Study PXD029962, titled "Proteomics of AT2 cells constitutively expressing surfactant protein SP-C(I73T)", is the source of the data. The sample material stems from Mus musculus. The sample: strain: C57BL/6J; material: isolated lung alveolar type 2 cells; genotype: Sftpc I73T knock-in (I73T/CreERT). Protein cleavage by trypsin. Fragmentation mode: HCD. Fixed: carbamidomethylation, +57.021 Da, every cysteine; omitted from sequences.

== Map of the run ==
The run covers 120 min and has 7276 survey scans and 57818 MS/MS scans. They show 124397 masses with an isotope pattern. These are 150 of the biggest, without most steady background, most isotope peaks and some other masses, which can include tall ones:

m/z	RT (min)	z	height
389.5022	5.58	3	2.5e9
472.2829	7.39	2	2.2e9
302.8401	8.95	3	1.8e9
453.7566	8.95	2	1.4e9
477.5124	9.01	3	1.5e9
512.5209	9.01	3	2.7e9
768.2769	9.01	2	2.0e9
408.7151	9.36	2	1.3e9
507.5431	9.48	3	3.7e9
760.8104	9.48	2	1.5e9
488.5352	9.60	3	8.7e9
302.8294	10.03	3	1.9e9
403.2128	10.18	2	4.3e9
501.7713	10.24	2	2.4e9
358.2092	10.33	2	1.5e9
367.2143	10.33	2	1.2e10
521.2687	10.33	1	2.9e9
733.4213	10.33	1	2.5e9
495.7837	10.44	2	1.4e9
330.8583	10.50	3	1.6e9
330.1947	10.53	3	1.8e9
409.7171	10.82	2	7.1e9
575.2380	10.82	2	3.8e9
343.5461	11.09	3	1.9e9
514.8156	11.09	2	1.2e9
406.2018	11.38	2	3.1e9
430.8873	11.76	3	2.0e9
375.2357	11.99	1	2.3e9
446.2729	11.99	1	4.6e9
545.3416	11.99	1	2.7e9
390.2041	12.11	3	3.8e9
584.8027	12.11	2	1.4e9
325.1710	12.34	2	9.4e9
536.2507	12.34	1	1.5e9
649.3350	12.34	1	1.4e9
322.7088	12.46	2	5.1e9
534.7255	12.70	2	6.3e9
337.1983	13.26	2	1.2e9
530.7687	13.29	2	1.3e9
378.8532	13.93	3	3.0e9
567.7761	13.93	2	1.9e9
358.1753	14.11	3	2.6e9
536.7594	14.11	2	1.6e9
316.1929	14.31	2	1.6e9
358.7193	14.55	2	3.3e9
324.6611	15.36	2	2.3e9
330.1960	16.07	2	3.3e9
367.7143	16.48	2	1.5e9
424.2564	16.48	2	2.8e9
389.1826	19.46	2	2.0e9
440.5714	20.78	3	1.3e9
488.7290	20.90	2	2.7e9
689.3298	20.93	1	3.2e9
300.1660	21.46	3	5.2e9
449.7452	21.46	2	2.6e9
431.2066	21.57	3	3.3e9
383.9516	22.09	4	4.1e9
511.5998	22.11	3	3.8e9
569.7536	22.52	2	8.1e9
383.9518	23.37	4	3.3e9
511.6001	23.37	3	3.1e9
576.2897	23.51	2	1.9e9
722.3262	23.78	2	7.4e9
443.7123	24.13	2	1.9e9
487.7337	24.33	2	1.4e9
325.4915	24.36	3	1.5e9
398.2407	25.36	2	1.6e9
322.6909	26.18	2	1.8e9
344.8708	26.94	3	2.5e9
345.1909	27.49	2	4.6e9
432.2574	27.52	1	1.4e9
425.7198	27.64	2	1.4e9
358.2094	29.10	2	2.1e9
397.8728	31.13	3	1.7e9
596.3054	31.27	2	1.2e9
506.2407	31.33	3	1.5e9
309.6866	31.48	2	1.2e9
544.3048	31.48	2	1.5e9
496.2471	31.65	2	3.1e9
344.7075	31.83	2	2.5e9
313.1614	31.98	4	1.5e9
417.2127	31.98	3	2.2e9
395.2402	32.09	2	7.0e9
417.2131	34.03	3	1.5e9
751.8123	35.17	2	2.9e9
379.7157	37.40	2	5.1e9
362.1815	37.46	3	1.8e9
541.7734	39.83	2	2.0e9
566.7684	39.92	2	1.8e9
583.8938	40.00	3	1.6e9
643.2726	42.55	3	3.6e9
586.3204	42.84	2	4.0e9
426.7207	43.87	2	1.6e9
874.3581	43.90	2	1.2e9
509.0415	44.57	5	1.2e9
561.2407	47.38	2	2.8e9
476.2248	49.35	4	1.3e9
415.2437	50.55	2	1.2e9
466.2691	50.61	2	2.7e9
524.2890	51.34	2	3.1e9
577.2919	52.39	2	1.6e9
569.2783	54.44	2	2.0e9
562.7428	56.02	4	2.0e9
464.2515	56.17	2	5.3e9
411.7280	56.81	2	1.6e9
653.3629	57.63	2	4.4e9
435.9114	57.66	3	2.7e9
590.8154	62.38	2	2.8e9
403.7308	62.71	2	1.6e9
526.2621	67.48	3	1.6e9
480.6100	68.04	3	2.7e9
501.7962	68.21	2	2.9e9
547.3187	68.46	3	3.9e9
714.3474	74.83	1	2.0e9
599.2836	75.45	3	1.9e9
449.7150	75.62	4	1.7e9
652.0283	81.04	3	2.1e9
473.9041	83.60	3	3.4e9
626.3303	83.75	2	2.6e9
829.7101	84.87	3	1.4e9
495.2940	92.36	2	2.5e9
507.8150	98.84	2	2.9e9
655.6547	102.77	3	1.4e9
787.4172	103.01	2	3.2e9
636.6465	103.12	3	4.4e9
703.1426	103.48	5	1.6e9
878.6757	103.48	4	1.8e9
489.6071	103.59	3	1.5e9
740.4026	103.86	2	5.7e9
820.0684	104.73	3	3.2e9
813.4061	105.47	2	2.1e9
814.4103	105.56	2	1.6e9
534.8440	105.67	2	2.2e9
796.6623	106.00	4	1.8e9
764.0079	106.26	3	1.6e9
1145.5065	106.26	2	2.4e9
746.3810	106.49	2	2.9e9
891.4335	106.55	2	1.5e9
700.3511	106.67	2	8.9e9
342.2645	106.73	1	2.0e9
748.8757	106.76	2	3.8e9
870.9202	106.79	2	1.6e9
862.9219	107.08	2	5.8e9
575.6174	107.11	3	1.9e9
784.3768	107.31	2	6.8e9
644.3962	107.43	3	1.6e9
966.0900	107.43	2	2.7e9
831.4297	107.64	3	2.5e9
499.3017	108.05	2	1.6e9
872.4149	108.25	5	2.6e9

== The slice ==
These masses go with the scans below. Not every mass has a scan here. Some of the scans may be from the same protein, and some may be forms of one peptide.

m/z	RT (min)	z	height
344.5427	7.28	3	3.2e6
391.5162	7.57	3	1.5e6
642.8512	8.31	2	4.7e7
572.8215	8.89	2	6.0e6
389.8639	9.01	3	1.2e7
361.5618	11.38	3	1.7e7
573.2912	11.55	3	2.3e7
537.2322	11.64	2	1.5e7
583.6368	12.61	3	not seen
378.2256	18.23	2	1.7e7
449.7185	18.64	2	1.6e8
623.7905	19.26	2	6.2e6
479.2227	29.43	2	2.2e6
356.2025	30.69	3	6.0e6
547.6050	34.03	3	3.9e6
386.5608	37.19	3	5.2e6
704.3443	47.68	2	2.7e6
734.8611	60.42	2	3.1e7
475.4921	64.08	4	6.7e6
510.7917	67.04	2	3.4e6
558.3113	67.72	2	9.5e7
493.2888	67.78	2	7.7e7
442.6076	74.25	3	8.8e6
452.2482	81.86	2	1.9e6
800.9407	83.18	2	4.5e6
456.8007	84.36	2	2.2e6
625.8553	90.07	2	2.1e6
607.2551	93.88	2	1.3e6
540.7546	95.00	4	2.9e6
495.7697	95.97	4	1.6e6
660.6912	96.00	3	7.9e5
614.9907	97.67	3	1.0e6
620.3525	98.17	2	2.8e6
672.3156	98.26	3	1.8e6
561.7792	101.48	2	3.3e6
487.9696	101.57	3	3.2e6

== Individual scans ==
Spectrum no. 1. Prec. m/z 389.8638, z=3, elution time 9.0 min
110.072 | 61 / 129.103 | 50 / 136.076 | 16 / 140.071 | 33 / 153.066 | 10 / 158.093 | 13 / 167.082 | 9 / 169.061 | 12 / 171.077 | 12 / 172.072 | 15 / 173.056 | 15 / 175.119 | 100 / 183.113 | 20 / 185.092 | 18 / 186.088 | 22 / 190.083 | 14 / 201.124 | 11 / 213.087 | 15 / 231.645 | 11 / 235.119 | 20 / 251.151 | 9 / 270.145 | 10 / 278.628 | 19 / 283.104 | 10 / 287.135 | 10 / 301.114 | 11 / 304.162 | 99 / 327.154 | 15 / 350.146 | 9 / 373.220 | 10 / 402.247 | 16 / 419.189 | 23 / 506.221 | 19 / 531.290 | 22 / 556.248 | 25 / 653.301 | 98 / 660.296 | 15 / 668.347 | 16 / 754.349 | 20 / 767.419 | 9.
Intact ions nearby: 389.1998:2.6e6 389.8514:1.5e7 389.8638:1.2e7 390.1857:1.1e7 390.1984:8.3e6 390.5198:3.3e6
Best candidate: EKLHGPDSER - fair; alternatively EKLHGPSDER - speculative
The order of two neighbouring residues is in doubt.
Annotation (best match):
y1: 175.119
y2: 304.162
immonium H: 110.072
y4: 506.221
y6: 660.296
y1-17: 158.093
y2-17: 287.135

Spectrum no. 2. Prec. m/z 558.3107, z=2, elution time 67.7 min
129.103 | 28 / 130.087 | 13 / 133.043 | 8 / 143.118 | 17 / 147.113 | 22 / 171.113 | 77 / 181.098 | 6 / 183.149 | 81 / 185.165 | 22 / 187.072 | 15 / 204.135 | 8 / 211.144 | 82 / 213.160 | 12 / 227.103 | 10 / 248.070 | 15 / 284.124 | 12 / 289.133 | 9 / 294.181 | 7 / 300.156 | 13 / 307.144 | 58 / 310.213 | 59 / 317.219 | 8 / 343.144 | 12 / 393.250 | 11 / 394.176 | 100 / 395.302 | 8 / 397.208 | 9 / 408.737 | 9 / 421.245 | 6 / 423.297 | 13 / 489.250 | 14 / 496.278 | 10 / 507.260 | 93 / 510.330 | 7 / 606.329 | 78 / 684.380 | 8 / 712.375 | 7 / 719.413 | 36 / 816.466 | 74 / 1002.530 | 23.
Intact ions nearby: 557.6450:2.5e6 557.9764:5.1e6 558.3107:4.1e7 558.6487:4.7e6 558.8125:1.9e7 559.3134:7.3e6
Best candidate: IGEPLVLSCK - firm
Annotation:
y3: 394.176
y4: 507.260
PL internal: 211.144
PL-28 internal: 183.149
y5: 606.329
b2: 171.113
y7: 816.466
PLV internal: 310.213
y2: 307.144
y6: 719.413
y1-18: 129.103
y9: 1002.530
y1: 147.113
LV-28 internal: 185.165
a2: 143.118
GE internal: 187.072
SC internal: 248.070
y4-18: 489.250
PLVL internal: 423.297
y1-17: 130.087
b3: 300.156
LV internal: 213.160
GEP internal: 284.124
EP internal: 227.103
y2-18: 289.133
y7^2+: 408.737
b4: 397.208
immonium C(cam): 133.043
PLVLS internal: 510.330

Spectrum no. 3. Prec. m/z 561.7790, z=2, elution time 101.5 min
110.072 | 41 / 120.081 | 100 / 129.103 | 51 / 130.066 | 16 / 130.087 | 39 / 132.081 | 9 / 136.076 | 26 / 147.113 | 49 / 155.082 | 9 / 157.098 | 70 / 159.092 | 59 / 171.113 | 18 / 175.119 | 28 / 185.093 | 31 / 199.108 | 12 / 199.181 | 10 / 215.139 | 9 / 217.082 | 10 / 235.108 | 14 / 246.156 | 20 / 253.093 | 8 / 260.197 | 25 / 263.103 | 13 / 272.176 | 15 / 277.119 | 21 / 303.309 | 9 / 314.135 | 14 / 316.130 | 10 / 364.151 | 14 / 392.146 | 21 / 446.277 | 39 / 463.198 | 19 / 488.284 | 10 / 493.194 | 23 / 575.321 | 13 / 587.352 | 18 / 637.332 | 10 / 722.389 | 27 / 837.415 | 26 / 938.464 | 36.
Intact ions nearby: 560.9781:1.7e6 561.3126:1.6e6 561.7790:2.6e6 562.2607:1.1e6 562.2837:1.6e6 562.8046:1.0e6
Best candidate: SPTDFEWLK - firm
Annotation:
immonium F: 120.081
a2: 157.098
immonium W: 159.092
y1-18: 129.103
y1: 147.113
y1-17: 130.087
y3: 446.277
y7: 938.464
b2: 185.093
y5: 722.389
y6: 837.415
y2: 260.197
TDFE internal: 493.194
FE internal: 277.119
DFE internal: 392.146
FEW internal: 463.198
PT-28 internal: 171.113
PTD internal: 314.135
DF-28 internal: 235.108
TDF internal: 364.151
y4: 575.321
DF internal: 263.103
PT internal: 199.108
EW internal: 316.130
TD internal: 217.082

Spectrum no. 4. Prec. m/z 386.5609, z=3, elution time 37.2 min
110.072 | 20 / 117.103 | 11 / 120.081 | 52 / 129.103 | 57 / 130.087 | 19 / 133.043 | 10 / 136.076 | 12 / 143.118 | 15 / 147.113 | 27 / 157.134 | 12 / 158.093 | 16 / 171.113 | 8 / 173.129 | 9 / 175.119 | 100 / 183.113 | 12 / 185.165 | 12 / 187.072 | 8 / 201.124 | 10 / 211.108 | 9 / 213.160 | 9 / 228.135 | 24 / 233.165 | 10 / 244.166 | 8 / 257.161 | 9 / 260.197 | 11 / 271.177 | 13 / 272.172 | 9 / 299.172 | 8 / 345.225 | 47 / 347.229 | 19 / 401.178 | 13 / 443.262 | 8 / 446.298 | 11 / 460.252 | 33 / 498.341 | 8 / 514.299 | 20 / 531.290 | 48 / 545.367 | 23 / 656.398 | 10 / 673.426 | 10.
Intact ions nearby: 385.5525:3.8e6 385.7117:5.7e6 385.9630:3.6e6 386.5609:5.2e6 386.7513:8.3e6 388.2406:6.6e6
Best candidate: SKGAVAIADAVR - firm
Annotation:
y1: 175.119
y5: 531.290
y3: 345.225
y4: 460.252
GAV internal: 228.135
b6: 514.299
y1-17: 158.093
y2-17: 257.161
GAVA internal: 299.172
b5: 443.262

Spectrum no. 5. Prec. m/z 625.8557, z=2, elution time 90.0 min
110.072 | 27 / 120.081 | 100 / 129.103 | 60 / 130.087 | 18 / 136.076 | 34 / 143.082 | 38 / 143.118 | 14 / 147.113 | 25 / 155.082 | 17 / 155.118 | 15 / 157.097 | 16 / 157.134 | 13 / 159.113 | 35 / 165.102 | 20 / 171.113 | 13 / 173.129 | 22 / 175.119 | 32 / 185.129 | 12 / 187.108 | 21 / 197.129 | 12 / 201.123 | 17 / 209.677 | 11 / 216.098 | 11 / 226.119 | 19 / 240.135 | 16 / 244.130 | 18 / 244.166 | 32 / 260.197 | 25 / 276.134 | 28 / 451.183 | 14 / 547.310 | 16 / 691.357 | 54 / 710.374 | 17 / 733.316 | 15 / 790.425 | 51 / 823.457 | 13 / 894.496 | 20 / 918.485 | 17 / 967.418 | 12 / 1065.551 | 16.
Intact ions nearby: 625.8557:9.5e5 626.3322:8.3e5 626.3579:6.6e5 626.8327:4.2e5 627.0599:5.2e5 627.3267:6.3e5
Best candidate: VGSIALYTADLK - firm
Annotation:
a2: 129.103
immonium Y: 136.076
y1: 147.113
y2: 260.197
y8: 894.496
b3-18: 226.119
b3: 244.130
y1-17: 130.087
y6: 710.374
y5: 547.310
b2: 157.097
YTAD internal: 451.183
y7: 823.457
Probably mixed in: SVFQVSQMVAR (2+, m/z 626.33): y1 175.119, b2 187.108, y6 691.357, y7 790.425, y8 918.485, y9 1065.551

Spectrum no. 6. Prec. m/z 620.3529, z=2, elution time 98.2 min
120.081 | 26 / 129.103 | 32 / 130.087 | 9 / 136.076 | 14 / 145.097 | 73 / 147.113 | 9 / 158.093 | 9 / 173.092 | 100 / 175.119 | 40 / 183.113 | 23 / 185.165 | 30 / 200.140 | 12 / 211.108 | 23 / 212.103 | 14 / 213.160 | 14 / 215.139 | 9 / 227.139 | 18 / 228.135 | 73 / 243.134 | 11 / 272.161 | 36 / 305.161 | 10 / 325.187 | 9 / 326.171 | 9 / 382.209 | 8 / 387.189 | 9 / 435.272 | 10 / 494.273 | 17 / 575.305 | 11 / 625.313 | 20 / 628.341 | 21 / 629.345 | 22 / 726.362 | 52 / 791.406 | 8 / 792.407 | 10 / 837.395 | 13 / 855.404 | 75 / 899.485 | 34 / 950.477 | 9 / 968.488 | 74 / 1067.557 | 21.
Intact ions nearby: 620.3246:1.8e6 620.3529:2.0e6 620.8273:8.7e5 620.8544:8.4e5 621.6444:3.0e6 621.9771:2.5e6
Best candidate: LNIPNLGIEEK - good
Annotation:
b2: 228.135
y8: 899.485
y1-18: 129.103
b2-17: 211.108
a2: 200.140
y5: 575.305
y1: 147.113
y3-18: 387.189
y1-17: 130.087

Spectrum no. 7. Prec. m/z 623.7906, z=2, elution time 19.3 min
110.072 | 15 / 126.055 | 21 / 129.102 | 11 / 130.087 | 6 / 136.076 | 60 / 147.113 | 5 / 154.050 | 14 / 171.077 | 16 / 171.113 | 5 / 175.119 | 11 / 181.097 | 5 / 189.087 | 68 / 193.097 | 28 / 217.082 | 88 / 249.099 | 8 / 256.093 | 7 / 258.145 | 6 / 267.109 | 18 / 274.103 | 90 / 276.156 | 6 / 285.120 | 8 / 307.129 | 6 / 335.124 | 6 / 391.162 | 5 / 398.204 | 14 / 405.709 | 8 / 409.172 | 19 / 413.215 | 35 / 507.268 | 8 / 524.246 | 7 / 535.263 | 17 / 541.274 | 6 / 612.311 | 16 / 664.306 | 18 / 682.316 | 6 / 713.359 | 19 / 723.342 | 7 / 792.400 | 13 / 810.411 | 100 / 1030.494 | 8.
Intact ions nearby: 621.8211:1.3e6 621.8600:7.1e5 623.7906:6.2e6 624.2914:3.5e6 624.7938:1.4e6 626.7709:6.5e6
Best candidate: SEGYPTAQHEK - firm
Annotation:
y7: 810.411
b3: 274.103
b2: 217.082
a2: 189.087
immonium Y: 136.076
y3: 413.215
y6: 713.359
PTAQHE internal: 664.306
HE internal: 267.109
PTAQH internal: 535.263
y5: 612.311
immonium H: 110.072
PTAQ internal: 398.204
y7-18: 792.400
y1-18: 129.102
y9: 1030.494
HE-18 internal: 249.099
y7^2+: 405.709
b3-18: 256.093
y4-17: 524.246
y2: 276.156
y1-17: 130.087
y4: 541.274
y2-18: 258.145
y1: 147.113

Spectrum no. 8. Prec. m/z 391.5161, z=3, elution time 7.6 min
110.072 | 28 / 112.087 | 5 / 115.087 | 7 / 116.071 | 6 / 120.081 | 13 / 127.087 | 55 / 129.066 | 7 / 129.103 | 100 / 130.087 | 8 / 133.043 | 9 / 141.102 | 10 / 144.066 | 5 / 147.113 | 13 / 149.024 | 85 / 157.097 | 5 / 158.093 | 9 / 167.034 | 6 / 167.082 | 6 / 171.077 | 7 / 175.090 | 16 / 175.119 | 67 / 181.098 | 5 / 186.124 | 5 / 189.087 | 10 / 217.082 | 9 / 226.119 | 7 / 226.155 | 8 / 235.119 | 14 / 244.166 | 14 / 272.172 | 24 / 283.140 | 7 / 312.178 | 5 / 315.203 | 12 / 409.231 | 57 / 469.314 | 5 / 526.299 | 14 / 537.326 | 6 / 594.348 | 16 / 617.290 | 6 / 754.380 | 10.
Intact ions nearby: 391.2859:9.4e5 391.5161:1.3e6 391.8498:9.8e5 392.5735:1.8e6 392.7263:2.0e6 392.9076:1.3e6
Best candidate: AMTDCGKPHR - firm
Annotation:
y1: 175.119
y3: 409.231
immonium H: 110.072
a2: 175.090
y5: 594.348
y6: 754.380
immonium C(cam): 133.043
y1-17: 158.093
y4: 537.326
immonium R-17: 112.087
y2: 312.178

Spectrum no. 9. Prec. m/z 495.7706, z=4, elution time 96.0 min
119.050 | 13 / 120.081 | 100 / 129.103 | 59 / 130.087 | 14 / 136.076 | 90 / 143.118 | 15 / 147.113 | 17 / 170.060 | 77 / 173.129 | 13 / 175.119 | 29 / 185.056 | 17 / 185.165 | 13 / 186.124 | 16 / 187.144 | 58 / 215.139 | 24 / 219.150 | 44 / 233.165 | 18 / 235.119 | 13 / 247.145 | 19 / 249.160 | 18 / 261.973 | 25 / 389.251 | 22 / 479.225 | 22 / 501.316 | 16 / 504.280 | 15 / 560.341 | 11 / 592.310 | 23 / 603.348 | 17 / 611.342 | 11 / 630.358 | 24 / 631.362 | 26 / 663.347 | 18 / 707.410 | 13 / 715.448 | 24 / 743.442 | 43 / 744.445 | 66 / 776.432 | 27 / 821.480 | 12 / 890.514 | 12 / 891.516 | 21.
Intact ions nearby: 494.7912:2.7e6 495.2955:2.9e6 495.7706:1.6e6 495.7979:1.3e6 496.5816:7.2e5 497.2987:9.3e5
Best candidate: YGLLVAKEEMDKVDTLR - good
Annotation:
immonium Y: 136.076
y1: 175.119
y3: 389.251
y5: 603.348
y3-18^2+: 186.124
y4: 504.280
Probably mixed in: VFLENVIR (2+, m/z 495.30): b2 247.145, y4 501.316, y5 630.358, y6 743.442, y7 890.514

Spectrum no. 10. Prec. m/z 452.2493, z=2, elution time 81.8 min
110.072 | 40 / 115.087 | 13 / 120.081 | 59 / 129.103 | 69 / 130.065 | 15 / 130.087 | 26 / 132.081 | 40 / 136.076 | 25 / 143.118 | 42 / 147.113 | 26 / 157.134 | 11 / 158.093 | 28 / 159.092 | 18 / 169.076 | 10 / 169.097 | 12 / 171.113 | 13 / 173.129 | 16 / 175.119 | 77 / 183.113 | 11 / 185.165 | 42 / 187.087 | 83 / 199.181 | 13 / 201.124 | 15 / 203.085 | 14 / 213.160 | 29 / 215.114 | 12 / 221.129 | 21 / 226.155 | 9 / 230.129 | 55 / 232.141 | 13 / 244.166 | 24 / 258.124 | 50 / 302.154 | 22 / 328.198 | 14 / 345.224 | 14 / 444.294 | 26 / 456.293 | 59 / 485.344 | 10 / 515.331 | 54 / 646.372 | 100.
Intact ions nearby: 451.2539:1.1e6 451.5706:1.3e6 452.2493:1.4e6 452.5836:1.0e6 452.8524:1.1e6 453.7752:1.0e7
Best candidate: AWMAVIGR - firm
Annotation:
y6: 646.372
y1: 175.119
a2: 230.129
y5: 515.331
b2: 258.124
y1-17: 158.093
y4: 444.294
MAV internal: 302.154
immonium W: 159.092
y3: 345.224
y3-17: 328.198
y2: 232.141
y2-17: 215.114

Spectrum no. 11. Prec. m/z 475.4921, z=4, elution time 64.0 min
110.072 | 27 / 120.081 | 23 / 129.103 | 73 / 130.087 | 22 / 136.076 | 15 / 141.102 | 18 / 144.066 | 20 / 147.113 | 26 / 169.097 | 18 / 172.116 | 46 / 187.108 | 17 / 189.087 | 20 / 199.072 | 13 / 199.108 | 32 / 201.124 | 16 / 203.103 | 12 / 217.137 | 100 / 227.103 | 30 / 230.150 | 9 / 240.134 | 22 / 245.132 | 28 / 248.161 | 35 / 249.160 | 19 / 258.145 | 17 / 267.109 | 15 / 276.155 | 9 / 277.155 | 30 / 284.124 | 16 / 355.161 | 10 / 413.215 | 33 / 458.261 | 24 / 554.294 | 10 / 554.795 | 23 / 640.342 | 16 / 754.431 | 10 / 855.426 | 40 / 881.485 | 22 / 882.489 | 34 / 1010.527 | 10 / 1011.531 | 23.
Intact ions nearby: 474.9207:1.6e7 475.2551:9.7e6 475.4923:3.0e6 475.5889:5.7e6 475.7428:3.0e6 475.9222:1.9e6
Best candidate: VDTEDVEKKPESFFTK - tentative
Annotation:
y1-18: 129.103
y7: 855.426
y2: 248.161
y1: 147.113
immonium F: 120.081
y1-17: 130.087
a2: 187.108
y2-18: 230.150
Probably mixed in: MLAPEGALNIHEK (3+, m/z 474.92): b2 245.132, y2 276.155, y3 413.215, y5 640.342, y8 881.485, b10 1010.527

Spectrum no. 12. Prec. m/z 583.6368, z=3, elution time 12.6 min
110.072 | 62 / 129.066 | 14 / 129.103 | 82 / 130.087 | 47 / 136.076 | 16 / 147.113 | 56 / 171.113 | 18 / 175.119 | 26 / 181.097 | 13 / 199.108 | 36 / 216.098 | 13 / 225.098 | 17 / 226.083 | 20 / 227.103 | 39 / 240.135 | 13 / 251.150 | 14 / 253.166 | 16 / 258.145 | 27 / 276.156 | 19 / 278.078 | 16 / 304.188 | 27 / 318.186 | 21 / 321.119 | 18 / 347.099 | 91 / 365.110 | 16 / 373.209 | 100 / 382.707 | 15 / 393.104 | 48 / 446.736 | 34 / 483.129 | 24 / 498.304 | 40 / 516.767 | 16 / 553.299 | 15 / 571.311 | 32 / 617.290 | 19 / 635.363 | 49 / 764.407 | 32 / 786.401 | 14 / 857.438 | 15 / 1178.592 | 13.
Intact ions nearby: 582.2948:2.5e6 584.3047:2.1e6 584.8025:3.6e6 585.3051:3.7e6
Best candidate: LRVEHEQASQPTPEK - firm
Annotation:
y3: 373.209
y1-18: 129.103
immonium H: 110.072
y1: 147.113
b5: 635.363
y1-17: 130.087
b4: 498.304
PE internal: 227.103
PT internal: 199.108
b7^2+: 446.736
b6: 764.407
y5: 571.311
y2-18: 258.145
b5^2+: 318.186
y2: 276.156
PT-28 internal: 171.113
b2-17: 253.166
b9-18^2+: 516.767
y8: 857.438
y5-18: 553.299
b6^2+: 382.707
y7: 786.401
b10: 1178.592
SQ internal: 216.098
PT-18 internal: 181.097

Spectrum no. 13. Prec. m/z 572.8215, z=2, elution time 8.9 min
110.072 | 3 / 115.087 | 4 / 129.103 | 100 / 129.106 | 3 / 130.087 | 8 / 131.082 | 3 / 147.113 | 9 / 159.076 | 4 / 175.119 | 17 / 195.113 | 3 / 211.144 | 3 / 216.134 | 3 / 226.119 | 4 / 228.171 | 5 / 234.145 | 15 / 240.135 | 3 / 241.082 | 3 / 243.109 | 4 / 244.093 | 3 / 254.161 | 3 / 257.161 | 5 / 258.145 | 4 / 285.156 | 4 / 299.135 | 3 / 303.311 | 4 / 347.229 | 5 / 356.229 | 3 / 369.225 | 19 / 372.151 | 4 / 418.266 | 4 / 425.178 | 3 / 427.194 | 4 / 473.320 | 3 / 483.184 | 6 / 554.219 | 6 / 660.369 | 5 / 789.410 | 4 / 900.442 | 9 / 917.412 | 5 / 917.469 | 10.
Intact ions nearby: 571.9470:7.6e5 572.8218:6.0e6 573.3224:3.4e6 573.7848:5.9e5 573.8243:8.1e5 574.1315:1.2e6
Best candidate: VKQENQALSK - firm
Annotation:
y1-18: 129.103
y2: 234.145
y8: 917.469
y8-17: 900.442
y1: 147.113
y1-17: 130.087
b2: 228.171
y3: 347.229
y6: 660.369
y7: 789.410
y4: 418.266
QEN internal: 372.151
y2-18: 216.134
b3: 356.229
b2-17: 211.144

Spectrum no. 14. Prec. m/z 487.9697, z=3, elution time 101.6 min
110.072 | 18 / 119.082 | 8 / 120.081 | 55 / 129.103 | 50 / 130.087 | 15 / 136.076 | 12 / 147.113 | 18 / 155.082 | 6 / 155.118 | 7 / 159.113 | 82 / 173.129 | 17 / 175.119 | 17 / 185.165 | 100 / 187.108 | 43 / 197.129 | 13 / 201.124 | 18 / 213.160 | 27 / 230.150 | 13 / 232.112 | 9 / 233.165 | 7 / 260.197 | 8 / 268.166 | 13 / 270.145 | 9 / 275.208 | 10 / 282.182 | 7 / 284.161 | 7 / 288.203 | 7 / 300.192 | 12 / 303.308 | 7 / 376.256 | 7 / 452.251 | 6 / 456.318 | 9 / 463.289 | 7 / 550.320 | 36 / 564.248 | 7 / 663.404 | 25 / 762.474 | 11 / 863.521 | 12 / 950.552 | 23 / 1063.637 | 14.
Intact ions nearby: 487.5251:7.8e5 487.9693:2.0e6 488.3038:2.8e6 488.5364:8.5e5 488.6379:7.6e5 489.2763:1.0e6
Best candidate: LVSVLSTVISSTKK - firm
Annotation:
a2: 185.165
VS-28 internal: 159.113
y1-18: 129.103
VS internal: 187.108
y5: 550.320
b2: 213.160
y6: 663.404
y9: 950.552
y1: 147.113
LS internal: 201.124
LS-28 internal: 173.129
y1-17: 130.087
y10: 1063.637
TK internal: 230.150
b3: 300.192
y8: 863.521
y7: 762.474
y2: 275.208
y4: 463.289
b3-18: 282.182
y3: 376.256

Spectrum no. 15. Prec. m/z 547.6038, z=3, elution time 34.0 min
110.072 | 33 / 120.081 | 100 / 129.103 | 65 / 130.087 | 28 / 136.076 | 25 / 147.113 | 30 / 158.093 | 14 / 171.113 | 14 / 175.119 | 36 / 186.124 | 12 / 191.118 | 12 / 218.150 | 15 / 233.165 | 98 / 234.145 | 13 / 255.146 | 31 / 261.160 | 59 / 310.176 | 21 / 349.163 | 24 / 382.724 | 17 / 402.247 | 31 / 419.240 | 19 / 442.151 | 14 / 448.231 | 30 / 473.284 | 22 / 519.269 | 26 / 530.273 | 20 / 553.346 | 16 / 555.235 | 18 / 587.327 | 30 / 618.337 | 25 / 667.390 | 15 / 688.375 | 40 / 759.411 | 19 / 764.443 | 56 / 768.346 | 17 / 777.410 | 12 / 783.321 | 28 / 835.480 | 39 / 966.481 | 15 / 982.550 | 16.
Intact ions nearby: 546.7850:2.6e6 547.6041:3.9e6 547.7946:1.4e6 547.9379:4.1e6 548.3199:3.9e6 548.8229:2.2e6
Best candidate: GSCHIGGNVATNAGGLR - firm
Annotation:
y7: 688.375
y1: 175.119
immonium H: 110.072
y4: 402.247
y6: 587.327
b8: 783.321
y5: 473.284
y8: 759.411
b5: 555.235
y1-17: 158.093
b4: 442.151

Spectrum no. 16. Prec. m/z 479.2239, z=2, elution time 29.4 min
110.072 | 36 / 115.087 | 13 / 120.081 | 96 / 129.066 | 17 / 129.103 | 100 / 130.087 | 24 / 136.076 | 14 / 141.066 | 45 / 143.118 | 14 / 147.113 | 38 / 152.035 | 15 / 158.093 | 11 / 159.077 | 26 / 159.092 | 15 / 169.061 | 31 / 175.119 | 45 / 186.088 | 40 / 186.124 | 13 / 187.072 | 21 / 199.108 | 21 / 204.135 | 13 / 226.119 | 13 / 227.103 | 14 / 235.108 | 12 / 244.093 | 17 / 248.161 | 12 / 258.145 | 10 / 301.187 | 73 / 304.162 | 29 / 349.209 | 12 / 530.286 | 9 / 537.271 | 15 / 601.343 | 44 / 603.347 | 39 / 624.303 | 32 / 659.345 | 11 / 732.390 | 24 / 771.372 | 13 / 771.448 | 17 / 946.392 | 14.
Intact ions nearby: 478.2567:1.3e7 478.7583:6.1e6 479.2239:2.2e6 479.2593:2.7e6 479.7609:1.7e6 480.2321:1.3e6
Best candidate: ADFSGMTTK - firm
Annotation:
y1-18: 129.103
immonium F: 120.081
y1: 147.113
y6: 624.303
b2-18: 169.061
a2: 159.077
y1-17: 130.087
b2: 187.072
y5: 537.271
y7: 771.372
y3: 349.209
y2: 248.161

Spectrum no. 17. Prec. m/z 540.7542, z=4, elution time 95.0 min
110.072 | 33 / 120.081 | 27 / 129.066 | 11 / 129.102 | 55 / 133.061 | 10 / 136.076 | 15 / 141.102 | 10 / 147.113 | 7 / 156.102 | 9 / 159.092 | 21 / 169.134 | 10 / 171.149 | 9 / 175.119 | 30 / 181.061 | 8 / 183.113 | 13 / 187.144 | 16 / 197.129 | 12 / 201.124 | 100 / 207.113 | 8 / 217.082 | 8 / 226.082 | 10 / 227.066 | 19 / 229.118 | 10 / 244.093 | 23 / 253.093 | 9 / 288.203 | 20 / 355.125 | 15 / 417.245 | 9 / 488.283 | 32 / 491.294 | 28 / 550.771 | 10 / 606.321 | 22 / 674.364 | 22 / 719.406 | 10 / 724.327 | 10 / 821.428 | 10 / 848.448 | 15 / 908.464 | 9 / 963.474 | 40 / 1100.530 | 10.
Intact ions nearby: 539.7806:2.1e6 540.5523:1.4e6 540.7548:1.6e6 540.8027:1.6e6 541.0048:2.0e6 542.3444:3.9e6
Best candidate: DLQDQLSEMHDELDSTKR - firm
Annotation:
a2: 201.124
y8: 963.474
immonium H: 110.072
y1: 175.119
y4: 491.294
QD internal: 244.093
y5: 606.321
y7: 848.448
b2: 229.118
y9: 1100.530
y6: 719.406
y9^2+: 550.771
y12^2+: 724.327
HD internal: 253.093
SE internal: 217.082
Probably mixed in: LKDKEVSFWAELR (3+, m/z 540.96): y2 288.203, y3 417.245, y4 488.283, y5 674.364, y6 821.428, y7 908.464

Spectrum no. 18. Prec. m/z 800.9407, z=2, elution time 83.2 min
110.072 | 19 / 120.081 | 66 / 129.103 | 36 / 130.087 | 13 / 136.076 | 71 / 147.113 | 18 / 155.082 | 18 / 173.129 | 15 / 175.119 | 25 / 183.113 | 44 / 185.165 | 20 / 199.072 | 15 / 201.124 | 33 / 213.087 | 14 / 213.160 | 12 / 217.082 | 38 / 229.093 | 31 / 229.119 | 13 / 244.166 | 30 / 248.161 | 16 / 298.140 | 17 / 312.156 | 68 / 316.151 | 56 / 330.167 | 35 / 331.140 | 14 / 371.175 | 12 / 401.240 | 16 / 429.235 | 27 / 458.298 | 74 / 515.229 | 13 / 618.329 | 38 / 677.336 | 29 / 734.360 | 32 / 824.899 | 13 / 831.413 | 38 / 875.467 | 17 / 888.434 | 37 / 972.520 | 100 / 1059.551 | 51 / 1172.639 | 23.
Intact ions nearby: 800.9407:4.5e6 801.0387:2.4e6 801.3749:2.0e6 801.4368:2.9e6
Best candidate: ISEVLSPGTVCPLTK - firm
Annotation:
y9: 972.520
y4: 458.298
b3-18: 312.156
SEV internal: 316.151
y10: 1059.551
b2-18: 183.113
y5: 618.329
SE internal: 217.082
y1-18: 129.103
b3: 330.167
b2: 201.124
b4: 429.235
y11: 1172.639
VL-28 internal: 185.165
y1: 147.113
PG internal: 155.082
SEV-18 internal: 298.140
y8: 875.467
a4: 401.240
y2: 248.161
SE-18 internal: 199.072
a2: 173.129
EV internal: 229.119
PGTVC internal: 515.229
y1-17: 130.087
CPL internal: 371.175
VL internal: 213.160

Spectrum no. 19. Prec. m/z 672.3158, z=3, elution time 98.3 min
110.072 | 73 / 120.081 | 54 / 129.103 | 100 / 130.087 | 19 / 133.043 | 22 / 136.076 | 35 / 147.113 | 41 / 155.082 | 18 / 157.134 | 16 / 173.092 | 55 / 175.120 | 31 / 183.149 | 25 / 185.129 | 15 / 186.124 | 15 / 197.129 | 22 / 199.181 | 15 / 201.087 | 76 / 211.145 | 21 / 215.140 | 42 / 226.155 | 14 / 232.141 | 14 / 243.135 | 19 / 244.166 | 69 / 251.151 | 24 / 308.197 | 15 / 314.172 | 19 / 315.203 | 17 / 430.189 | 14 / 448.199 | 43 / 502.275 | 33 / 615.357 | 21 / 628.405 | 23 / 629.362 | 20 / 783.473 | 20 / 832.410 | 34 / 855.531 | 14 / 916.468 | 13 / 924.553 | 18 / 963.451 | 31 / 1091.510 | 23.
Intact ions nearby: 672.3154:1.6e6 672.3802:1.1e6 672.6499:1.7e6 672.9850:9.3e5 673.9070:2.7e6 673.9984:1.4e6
Best candidate: AELACLEHQMGCLGNVGR - firm
Annotation:
b2: 201.087
immonium H: 110.072
a2: 173.092
y8: 832.410
y5: 502.275
y1: 175.120
y9: 963.451
y10: 1091.510
immonium C(cam): 133.043
y6: 615.357
b3: 314.172
y2: 232.141

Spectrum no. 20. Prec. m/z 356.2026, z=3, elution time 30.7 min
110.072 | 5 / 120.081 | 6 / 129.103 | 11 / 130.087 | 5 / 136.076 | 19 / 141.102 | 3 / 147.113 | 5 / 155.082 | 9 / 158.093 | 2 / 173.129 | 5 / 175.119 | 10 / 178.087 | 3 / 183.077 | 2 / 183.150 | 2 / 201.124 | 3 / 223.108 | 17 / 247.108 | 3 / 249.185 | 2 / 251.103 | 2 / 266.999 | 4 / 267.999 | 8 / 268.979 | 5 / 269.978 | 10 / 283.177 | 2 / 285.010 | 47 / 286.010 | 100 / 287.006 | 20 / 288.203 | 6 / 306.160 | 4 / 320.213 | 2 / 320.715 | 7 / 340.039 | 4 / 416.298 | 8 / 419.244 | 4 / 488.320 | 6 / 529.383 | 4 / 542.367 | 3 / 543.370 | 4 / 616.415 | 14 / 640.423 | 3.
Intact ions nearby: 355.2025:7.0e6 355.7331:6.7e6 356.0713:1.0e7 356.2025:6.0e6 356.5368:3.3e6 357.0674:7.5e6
Best candidate: EASYSLIRK - firm
Annotation:
immonium Y: 136.076
y5: 616.415
y1-18: 129.103
y3: 416.298
y1: 147.113
y1-17: 130.087
y4: 529.383
b2-18: 183.077

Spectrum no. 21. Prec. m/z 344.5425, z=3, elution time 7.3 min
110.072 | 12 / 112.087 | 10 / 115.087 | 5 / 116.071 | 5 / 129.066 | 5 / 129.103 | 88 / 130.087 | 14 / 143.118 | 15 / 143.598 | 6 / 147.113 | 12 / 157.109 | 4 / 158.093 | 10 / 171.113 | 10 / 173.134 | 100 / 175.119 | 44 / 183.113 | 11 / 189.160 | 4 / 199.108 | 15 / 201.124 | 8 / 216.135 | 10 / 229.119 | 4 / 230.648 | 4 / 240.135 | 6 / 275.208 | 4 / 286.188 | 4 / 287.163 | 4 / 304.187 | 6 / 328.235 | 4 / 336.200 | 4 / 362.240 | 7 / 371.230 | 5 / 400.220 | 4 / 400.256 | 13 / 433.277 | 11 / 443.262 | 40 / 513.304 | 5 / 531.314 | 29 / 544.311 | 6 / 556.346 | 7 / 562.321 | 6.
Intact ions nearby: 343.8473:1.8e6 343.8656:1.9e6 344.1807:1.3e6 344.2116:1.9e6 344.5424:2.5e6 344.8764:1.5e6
Best candidate: LKEVEASKK - firm
Annotation:
y1-18: 129.103
y1-17: 130.087
y1: 147.113
y4: 433.277
y3: 362.240
y5-18: 544.311
y5: 562.321
b3: 371.230
y2: 275.208

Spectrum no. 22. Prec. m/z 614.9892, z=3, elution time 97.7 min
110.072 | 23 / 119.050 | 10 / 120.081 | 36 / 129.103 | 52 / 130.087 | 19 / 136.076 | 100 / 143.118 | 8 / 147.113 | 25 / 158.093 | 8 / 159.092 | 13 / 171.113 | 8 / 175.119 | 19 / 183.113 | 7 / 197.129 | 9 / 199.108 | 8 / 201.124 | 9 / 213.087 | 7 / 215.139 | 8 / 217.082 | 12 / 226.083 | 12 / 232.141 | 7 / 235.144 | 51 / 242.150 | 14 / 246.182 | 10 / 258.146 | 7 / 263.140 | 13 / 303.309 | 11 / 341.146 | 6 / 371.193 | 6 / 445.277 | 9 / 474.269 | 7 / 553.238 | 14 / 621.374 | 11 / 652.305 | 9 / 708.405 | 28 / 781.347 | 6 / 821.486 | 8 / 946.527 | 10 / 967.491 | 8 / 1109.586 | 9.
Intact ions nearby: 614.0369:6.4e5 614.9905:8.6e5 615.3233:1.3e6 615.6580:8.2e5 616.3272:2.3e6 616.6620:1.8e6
Best candidate: YVAADTLYSQIKEDVK - good
Annotation:
immonium Y: 136.076
y1-18: 129.103
a2: 235.144
y1: 147.113
y1-17: 130.087
VAA internal: 242.150
b2: 263.140
y8: 946.527
y2: 246.182
y9: 1109.586

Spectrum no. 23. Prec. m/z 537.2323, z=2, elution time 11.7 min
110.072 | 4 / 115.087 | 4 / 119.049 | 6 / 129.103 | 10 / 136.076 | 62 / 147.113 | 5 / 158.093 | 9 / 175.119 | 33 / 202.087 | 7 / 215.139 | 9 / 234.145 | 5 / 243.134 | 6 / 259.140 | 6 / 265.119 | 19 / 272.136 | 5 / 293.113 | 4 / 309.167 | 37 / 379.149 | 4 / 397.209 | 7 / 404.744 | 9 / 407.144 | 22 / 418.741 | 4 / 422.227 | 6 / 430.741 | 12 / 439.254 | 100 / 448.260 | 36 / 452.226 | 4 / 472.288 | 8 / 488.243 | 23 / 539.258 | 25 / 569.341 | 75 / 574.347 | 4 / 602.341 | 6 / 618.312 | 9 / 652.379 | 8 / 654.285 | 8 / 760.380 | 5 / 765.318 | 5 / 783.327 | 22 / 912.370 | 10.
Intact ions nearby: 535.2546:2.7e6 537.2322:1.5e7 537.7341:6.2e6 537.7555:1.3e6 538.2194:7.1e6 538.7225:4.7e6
Best candidate: NECSSVYSK - good
Annotation:
immonium Y: 136.076
y1-18: 129.103
y3: 397.209
y1: 147.113
y2: 234.145

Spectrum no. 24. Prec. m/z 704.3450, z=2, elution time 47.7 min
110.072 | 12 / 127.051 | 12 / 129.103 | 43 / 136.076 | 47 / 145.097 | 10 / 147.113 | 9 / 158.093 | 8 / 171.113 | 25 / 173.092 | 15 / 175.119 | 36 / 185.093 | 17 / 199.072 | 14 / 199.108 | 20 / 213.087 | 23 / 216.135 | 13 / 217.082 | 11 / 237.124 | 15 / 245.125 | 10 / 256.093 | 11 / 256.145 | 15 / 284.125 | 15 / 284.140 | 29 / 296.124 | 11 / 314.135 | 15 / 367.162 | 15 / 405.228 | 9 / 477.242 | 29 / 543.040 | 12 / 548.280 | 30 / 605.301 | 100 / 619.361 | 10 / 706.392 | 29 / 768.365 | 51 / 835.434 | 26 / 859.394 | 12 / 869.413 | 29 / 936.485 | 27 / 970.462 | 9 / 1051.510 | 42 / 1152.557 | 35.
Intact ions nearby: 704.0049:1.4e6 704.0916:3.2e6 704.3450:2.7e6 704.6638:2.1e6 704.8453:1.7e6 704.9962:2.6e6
Best candidate: ASPTDTESTIVMR - firm
Annotation:
y9: 1051.510
y1: 175.119
y10: 1152.557
y6: 706.392
y8: 936.485
y7: 835.434
PTD internal: 314.135
PTD-18 internal: 296.124
y5: 619.361
y3: 405.228
y1-17: 158.093
Probably mixed in: GSESSKPWPDATTYGAGSASR (3+, m/z 704.66): y5 477.242, y6 548.280, y7 605.301, y8 768.365, b8 859.394, y9 869.413, y10 970.462

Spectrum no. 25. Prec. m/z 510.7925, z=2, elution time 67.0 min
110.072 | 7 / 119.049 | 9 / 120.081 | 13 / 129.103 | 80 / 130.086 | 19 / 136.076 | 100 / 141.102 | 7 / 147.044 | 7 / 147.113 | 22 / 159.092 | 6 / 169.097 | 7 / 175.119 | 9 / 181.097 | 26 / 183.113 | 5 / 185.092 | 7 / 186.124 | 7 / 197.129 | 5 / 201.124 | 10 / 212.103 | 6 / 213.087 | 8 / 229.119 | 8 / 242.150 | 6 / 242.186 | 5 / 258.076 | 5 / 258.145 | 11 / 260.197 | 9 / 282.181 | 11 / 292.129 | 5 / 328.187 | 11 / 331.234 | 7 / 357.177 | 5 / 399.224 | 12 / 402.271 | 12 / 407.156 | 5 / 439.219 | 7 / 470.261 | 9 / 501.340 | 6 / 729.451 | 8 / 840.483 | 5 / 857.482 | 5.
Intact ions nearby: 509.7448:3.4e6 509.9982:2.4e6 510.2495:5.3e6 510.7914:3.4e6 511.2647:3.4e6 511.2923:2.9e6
Best candidate: YQDIVAAIK - firm
Annotation:
immonium Y: 136.076
y1-18: 129.103
y1: 147.113
y1-17: 130.086
DIVA internal: 399.224
y4: 402.271
DIV internal: 328.187
y2: 260.197
y7: 729.451
y3: 331.234
VAA internal: 242.150
y5: 501.340
y2-18: 242.186
b2: 292.129
QDI internal: 357.177
b3: 407.156
y8-17: 840.483

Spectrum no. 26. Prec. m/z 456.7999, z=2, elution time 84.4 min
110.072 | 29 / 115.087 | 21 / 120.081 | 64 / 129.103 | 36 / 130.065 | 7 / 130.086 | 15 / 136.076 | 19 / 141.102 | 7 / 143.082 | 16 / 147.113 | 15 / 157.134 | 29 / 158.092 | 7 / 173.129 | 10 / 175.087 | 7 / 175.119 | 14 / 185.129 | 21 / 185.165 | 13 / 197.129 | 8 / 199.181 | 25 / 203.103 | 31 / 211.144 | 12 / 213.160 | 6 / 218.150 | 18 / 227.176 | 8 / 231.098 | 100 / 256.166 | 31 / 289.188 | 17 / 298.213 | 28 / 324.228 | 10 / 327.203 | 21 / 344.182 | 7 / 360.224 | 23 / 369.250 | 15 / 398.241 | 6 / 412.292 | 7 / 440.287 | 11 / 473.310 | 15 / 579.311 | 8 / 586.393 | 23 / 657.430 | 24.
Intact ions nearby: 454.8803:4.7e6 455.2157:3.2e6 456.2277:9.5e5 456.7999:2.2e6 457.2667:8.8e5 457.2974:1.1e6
Best candidate: AALALLAAAK - firm
Annotation:
y1-18: 129.103
b3: 256.166
LAL internal: 298.213
y7: 657.430
y6: 586.393
y4: 360.224
a2: 115.087
b4: 327.203
y2: 218.150
y3: 289.188
b2: 143.082
y1: 147.113
ALAL internal: 369.250
y5: 473.310
y1-17: 130.086
b5: 440.287
a5: 412.292

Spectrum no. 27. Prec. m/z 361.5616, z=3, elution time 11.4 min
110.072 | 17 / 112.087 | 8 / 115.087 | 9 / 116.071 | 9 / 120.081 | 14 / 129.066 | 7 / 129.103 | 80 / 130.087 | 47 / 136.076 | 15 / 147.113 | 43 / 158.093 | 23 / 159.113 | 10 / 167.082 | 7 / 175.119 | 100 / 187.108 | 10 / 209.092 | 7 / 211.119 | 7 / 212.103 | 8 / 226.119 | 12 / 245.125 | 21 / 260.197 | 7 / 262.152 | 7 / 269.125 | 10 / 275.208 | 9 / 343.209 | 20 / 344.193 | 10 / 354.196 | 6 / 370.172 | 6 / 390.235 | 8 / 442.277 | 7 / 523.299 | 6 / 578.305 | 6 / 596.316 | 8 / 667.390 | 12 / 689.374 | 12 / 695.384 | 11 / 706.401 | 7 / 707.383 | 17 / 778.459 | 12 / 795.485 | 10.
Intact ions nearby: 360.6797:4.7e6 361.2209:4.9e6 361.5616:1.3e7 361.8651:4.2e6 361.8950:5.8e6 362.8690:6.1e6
Best candidate: ARPSPSVIKK - fair; alternatively KARPSPSVIK - speculative
The fragments do not clearly separate these candidates.
Annotation (best match):
y1-18: 129.103
y1-17: 130.087
y1: 147.113
a7: 667.390
b7: 695.384
y2: 275.208
b6: 596.316
immonium R-17: 112.087
b2-17: 211.119
b6-18: 578.305

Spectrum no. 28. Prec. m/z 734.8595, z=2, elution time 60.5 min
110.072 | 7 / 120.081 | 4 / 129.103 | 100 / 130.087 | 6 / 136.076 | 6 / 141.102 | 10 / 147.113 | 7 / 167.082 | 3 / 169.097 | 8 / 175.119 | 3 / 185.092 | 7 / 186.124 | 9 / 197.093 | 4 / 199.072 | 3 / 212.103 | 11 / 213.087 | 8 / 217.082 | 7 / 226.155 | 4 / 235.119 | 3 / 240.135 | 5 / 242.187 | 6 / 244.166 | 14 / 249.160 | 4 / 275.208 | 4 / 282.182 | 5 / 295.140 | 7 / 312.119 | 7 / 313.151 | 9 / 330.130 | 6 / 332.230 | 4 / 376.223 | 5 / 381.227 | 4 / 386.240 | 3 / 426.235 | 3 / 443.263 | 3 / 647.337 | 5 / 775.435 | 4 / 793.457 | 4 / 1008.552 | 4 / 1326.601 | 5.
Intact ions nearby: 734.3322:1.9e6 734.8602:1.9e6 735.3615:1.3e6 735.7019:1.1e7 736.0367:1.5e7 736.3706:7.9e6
Best candidate: (ac)-ATDMSQGELIHPK - firm
Annotation:
y1-18: 129.103
y2: 244.166
b3-18: 312.119
y1: 147.113
immonium H: 110.072
y1-17: 130.087
b3: 330.130
y3: 381.227
y9: 1008.552
y7: 793.457
b2-18: 197.093
y2-18: 226.155

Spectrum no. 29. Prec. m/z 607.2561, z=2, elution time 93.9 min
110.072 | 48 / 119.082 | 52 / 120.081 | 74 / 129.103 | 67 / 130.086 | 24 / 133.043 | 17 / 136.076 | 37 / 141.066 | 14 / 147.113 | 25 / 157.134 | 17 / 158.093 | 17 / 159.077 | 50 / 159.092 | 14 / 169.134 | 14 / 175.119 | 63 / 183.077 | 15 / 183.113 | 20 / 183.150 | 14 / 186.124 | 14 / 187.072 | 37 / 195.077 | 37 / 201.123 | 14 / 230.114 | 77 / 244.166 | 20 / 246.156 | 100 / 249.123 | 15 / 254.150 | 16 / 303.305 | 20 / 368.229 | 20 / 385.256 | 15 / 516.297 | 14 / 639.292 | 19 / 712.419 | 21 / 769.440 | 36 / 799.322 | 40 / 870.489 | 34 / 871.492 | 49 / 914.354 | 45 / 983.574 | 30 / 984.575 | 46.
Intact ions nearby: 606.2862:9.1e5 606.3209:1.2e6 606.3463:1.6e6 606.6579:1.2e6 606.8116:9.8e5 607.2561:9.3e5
Best candidate: DALDCMFDAR - firm
Annotation:
y2: 246.156
immonium F: 120.081
y1: 175.119
a2: 159.077
y7: 914.354
y6: 799.322
b2: 187.072
y5: 639.292
immonium C(cam): 133.043
y1-17: 158.093

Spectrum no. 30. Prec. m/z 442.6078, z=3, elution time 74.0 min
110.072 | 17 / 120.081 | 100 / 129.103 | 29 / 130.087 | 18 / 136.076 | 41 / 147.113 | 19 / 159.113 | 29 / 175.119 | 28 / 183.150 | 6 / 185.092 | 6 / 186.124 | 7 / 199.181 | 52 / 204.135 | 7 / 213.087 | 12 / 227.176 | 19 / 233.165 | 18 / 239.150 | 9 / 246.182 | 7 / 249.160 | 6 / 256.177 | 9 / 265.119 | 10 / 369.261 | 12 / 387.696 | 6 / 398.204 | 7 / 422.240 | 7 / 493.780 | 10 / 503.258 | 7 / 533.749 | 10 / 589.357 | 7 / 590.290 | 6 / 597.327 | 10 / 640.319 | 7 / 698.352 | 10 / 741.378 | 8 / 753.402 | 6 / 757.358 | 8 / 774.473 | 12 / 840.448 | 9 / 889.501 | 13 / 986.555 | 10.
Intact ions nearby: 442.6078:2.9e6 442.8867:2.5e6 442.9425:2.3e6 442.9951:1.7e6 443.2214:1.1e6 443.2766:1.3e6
Best candidate: LLIPDGKETLVK - firm
Annotation:
a2: 199.181
y1-18: 129.103
y1: 147.113
b2: 227.176
y1-17: 130.087
y8: 889.501
y7: 774.473
y9^2+: 493.780
y9: 986.555
y2: 246.182
PDGK internal: 398.204
y5: 589.357
Probably mixed in: VRLPYTDAVLHEAQR (4+, m/z 442.74): y1 175.119, b2 256.177, b3 369.261, y4 503.258, y5 640.319, y6 753.402

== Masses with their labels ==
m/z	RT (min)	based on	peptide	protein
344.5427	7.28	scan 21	LKEVEASKK	Pacsin3
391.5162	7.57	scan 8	AMTDCGKPHR	Dnah5
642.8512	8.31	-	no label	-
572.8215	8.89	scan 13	VKQENQALSK	Tsga10
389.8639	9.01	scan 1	EKLHGPDSER (uncertain)	Pacsin3, if the peptide is right
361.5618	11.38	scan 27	ARPSPSVIKK (uncertain)	-
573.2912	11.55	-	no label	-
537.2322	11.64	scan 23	NECSSVYSK	Dst
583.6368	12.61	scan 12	LRVEHEQASQPTPEK	Dtna
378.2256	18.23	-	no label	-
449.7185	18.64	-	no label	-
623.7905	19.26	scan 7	SEGYPTAQHEK	Acadvl
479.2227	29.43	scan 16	ADFSGMTTK	Serpinb8
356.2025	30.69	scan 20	EASYSLIRK	Hp1bp3
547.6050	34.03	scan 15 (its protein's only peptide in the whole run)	GSCHIGGNVATNAGGLR	D2hgdh (rests on one peptide)
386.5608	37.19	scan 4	SKGAVAIADAVR	Rangap1
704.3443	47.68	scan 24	ASPTDTESTIVMR	Dnah5
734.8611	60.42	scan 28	(ac)-ATDMSQGELIHPK	Hp1bp3
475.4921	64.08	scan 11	VDTEDVEKKPESFFTK (uncertain)	Sae1, if the peptide is right
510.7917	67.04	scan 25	YQDIVAAIK	Dnah5
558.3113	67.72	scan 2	IGEPLVLSCK	Ager
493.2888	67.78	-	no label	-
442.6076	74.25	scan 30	LLIPDGKETLVK	Ager
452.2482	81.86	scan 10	AWMAVIGR	Dnah5
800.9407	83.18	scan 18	ISEVLSPGTVCPLTK	Serpinb8
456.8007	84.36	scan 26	AALALLAAAK	Dnah5
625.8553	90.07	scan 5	VGSIALYTADLK	Dnah5
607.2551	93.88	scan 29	DALDCMFDAR	Dnah5
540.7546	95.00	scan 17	DLQDQLSEMHDELDSTKR	Cgnl1
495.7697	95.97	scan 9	YGLLVAKEEMDKVDTLR	Dnah5
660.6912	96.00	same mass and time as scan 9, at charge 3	YGLLVAKEEMDKVDTLR	Dnah5
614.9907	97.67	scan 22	YVAADTLYSQIKEDVK	Dst
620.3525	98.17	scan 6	LNIPNLGIEEK	Dnah5
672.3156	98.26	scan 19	AELACLEHQMGCLGNVGR	Ccdc187
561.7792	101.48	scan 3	SPTDFEWLK	Dnah5
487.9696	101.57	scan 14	LVSVLSTVISSTKK	Dnah5

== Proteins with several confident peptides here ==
- Scans 2 and 30: 2 peptides of Advanced glycosylation end product-specific receptor (Ager, Q62151). These scans cover residues 30-39 and 162-173 of its 402 residues.
- Scans 3, 5, 6, 8, 9, 10, 14, 24, 25, 26 and 29: 11 peptides of Dynein axonemal heavy chain 5 (Dnah5, Q8VHE6). These scans cover residues 311-320, 511-519, 578-588, 1116-1129, 1189-1200, 1209-1216, 1284-1300, 1907-1915, 2168-2180, 2275-2284 and 4427-4436 of its 4621 residues.
- Scans 16 and 18: 2 peptides of Serpin B8 (Serpinb8, O08800). These scans cover residues 144-158 and 297-305 of its 374 residues.
- Scans 20 and 28: 2 peptides of Heterochromatin protein 1-binding protein 3 (Hp1bp3, Q3TEA8). These scans cover residues 2-14 and 275-283 of its 554 residues.
- Scans 22 and 23: 2 peptides of Dystonin (Dst, Q91ZU6). These scans cover residues 478-486 and 5841-5856 of its 7393 residues.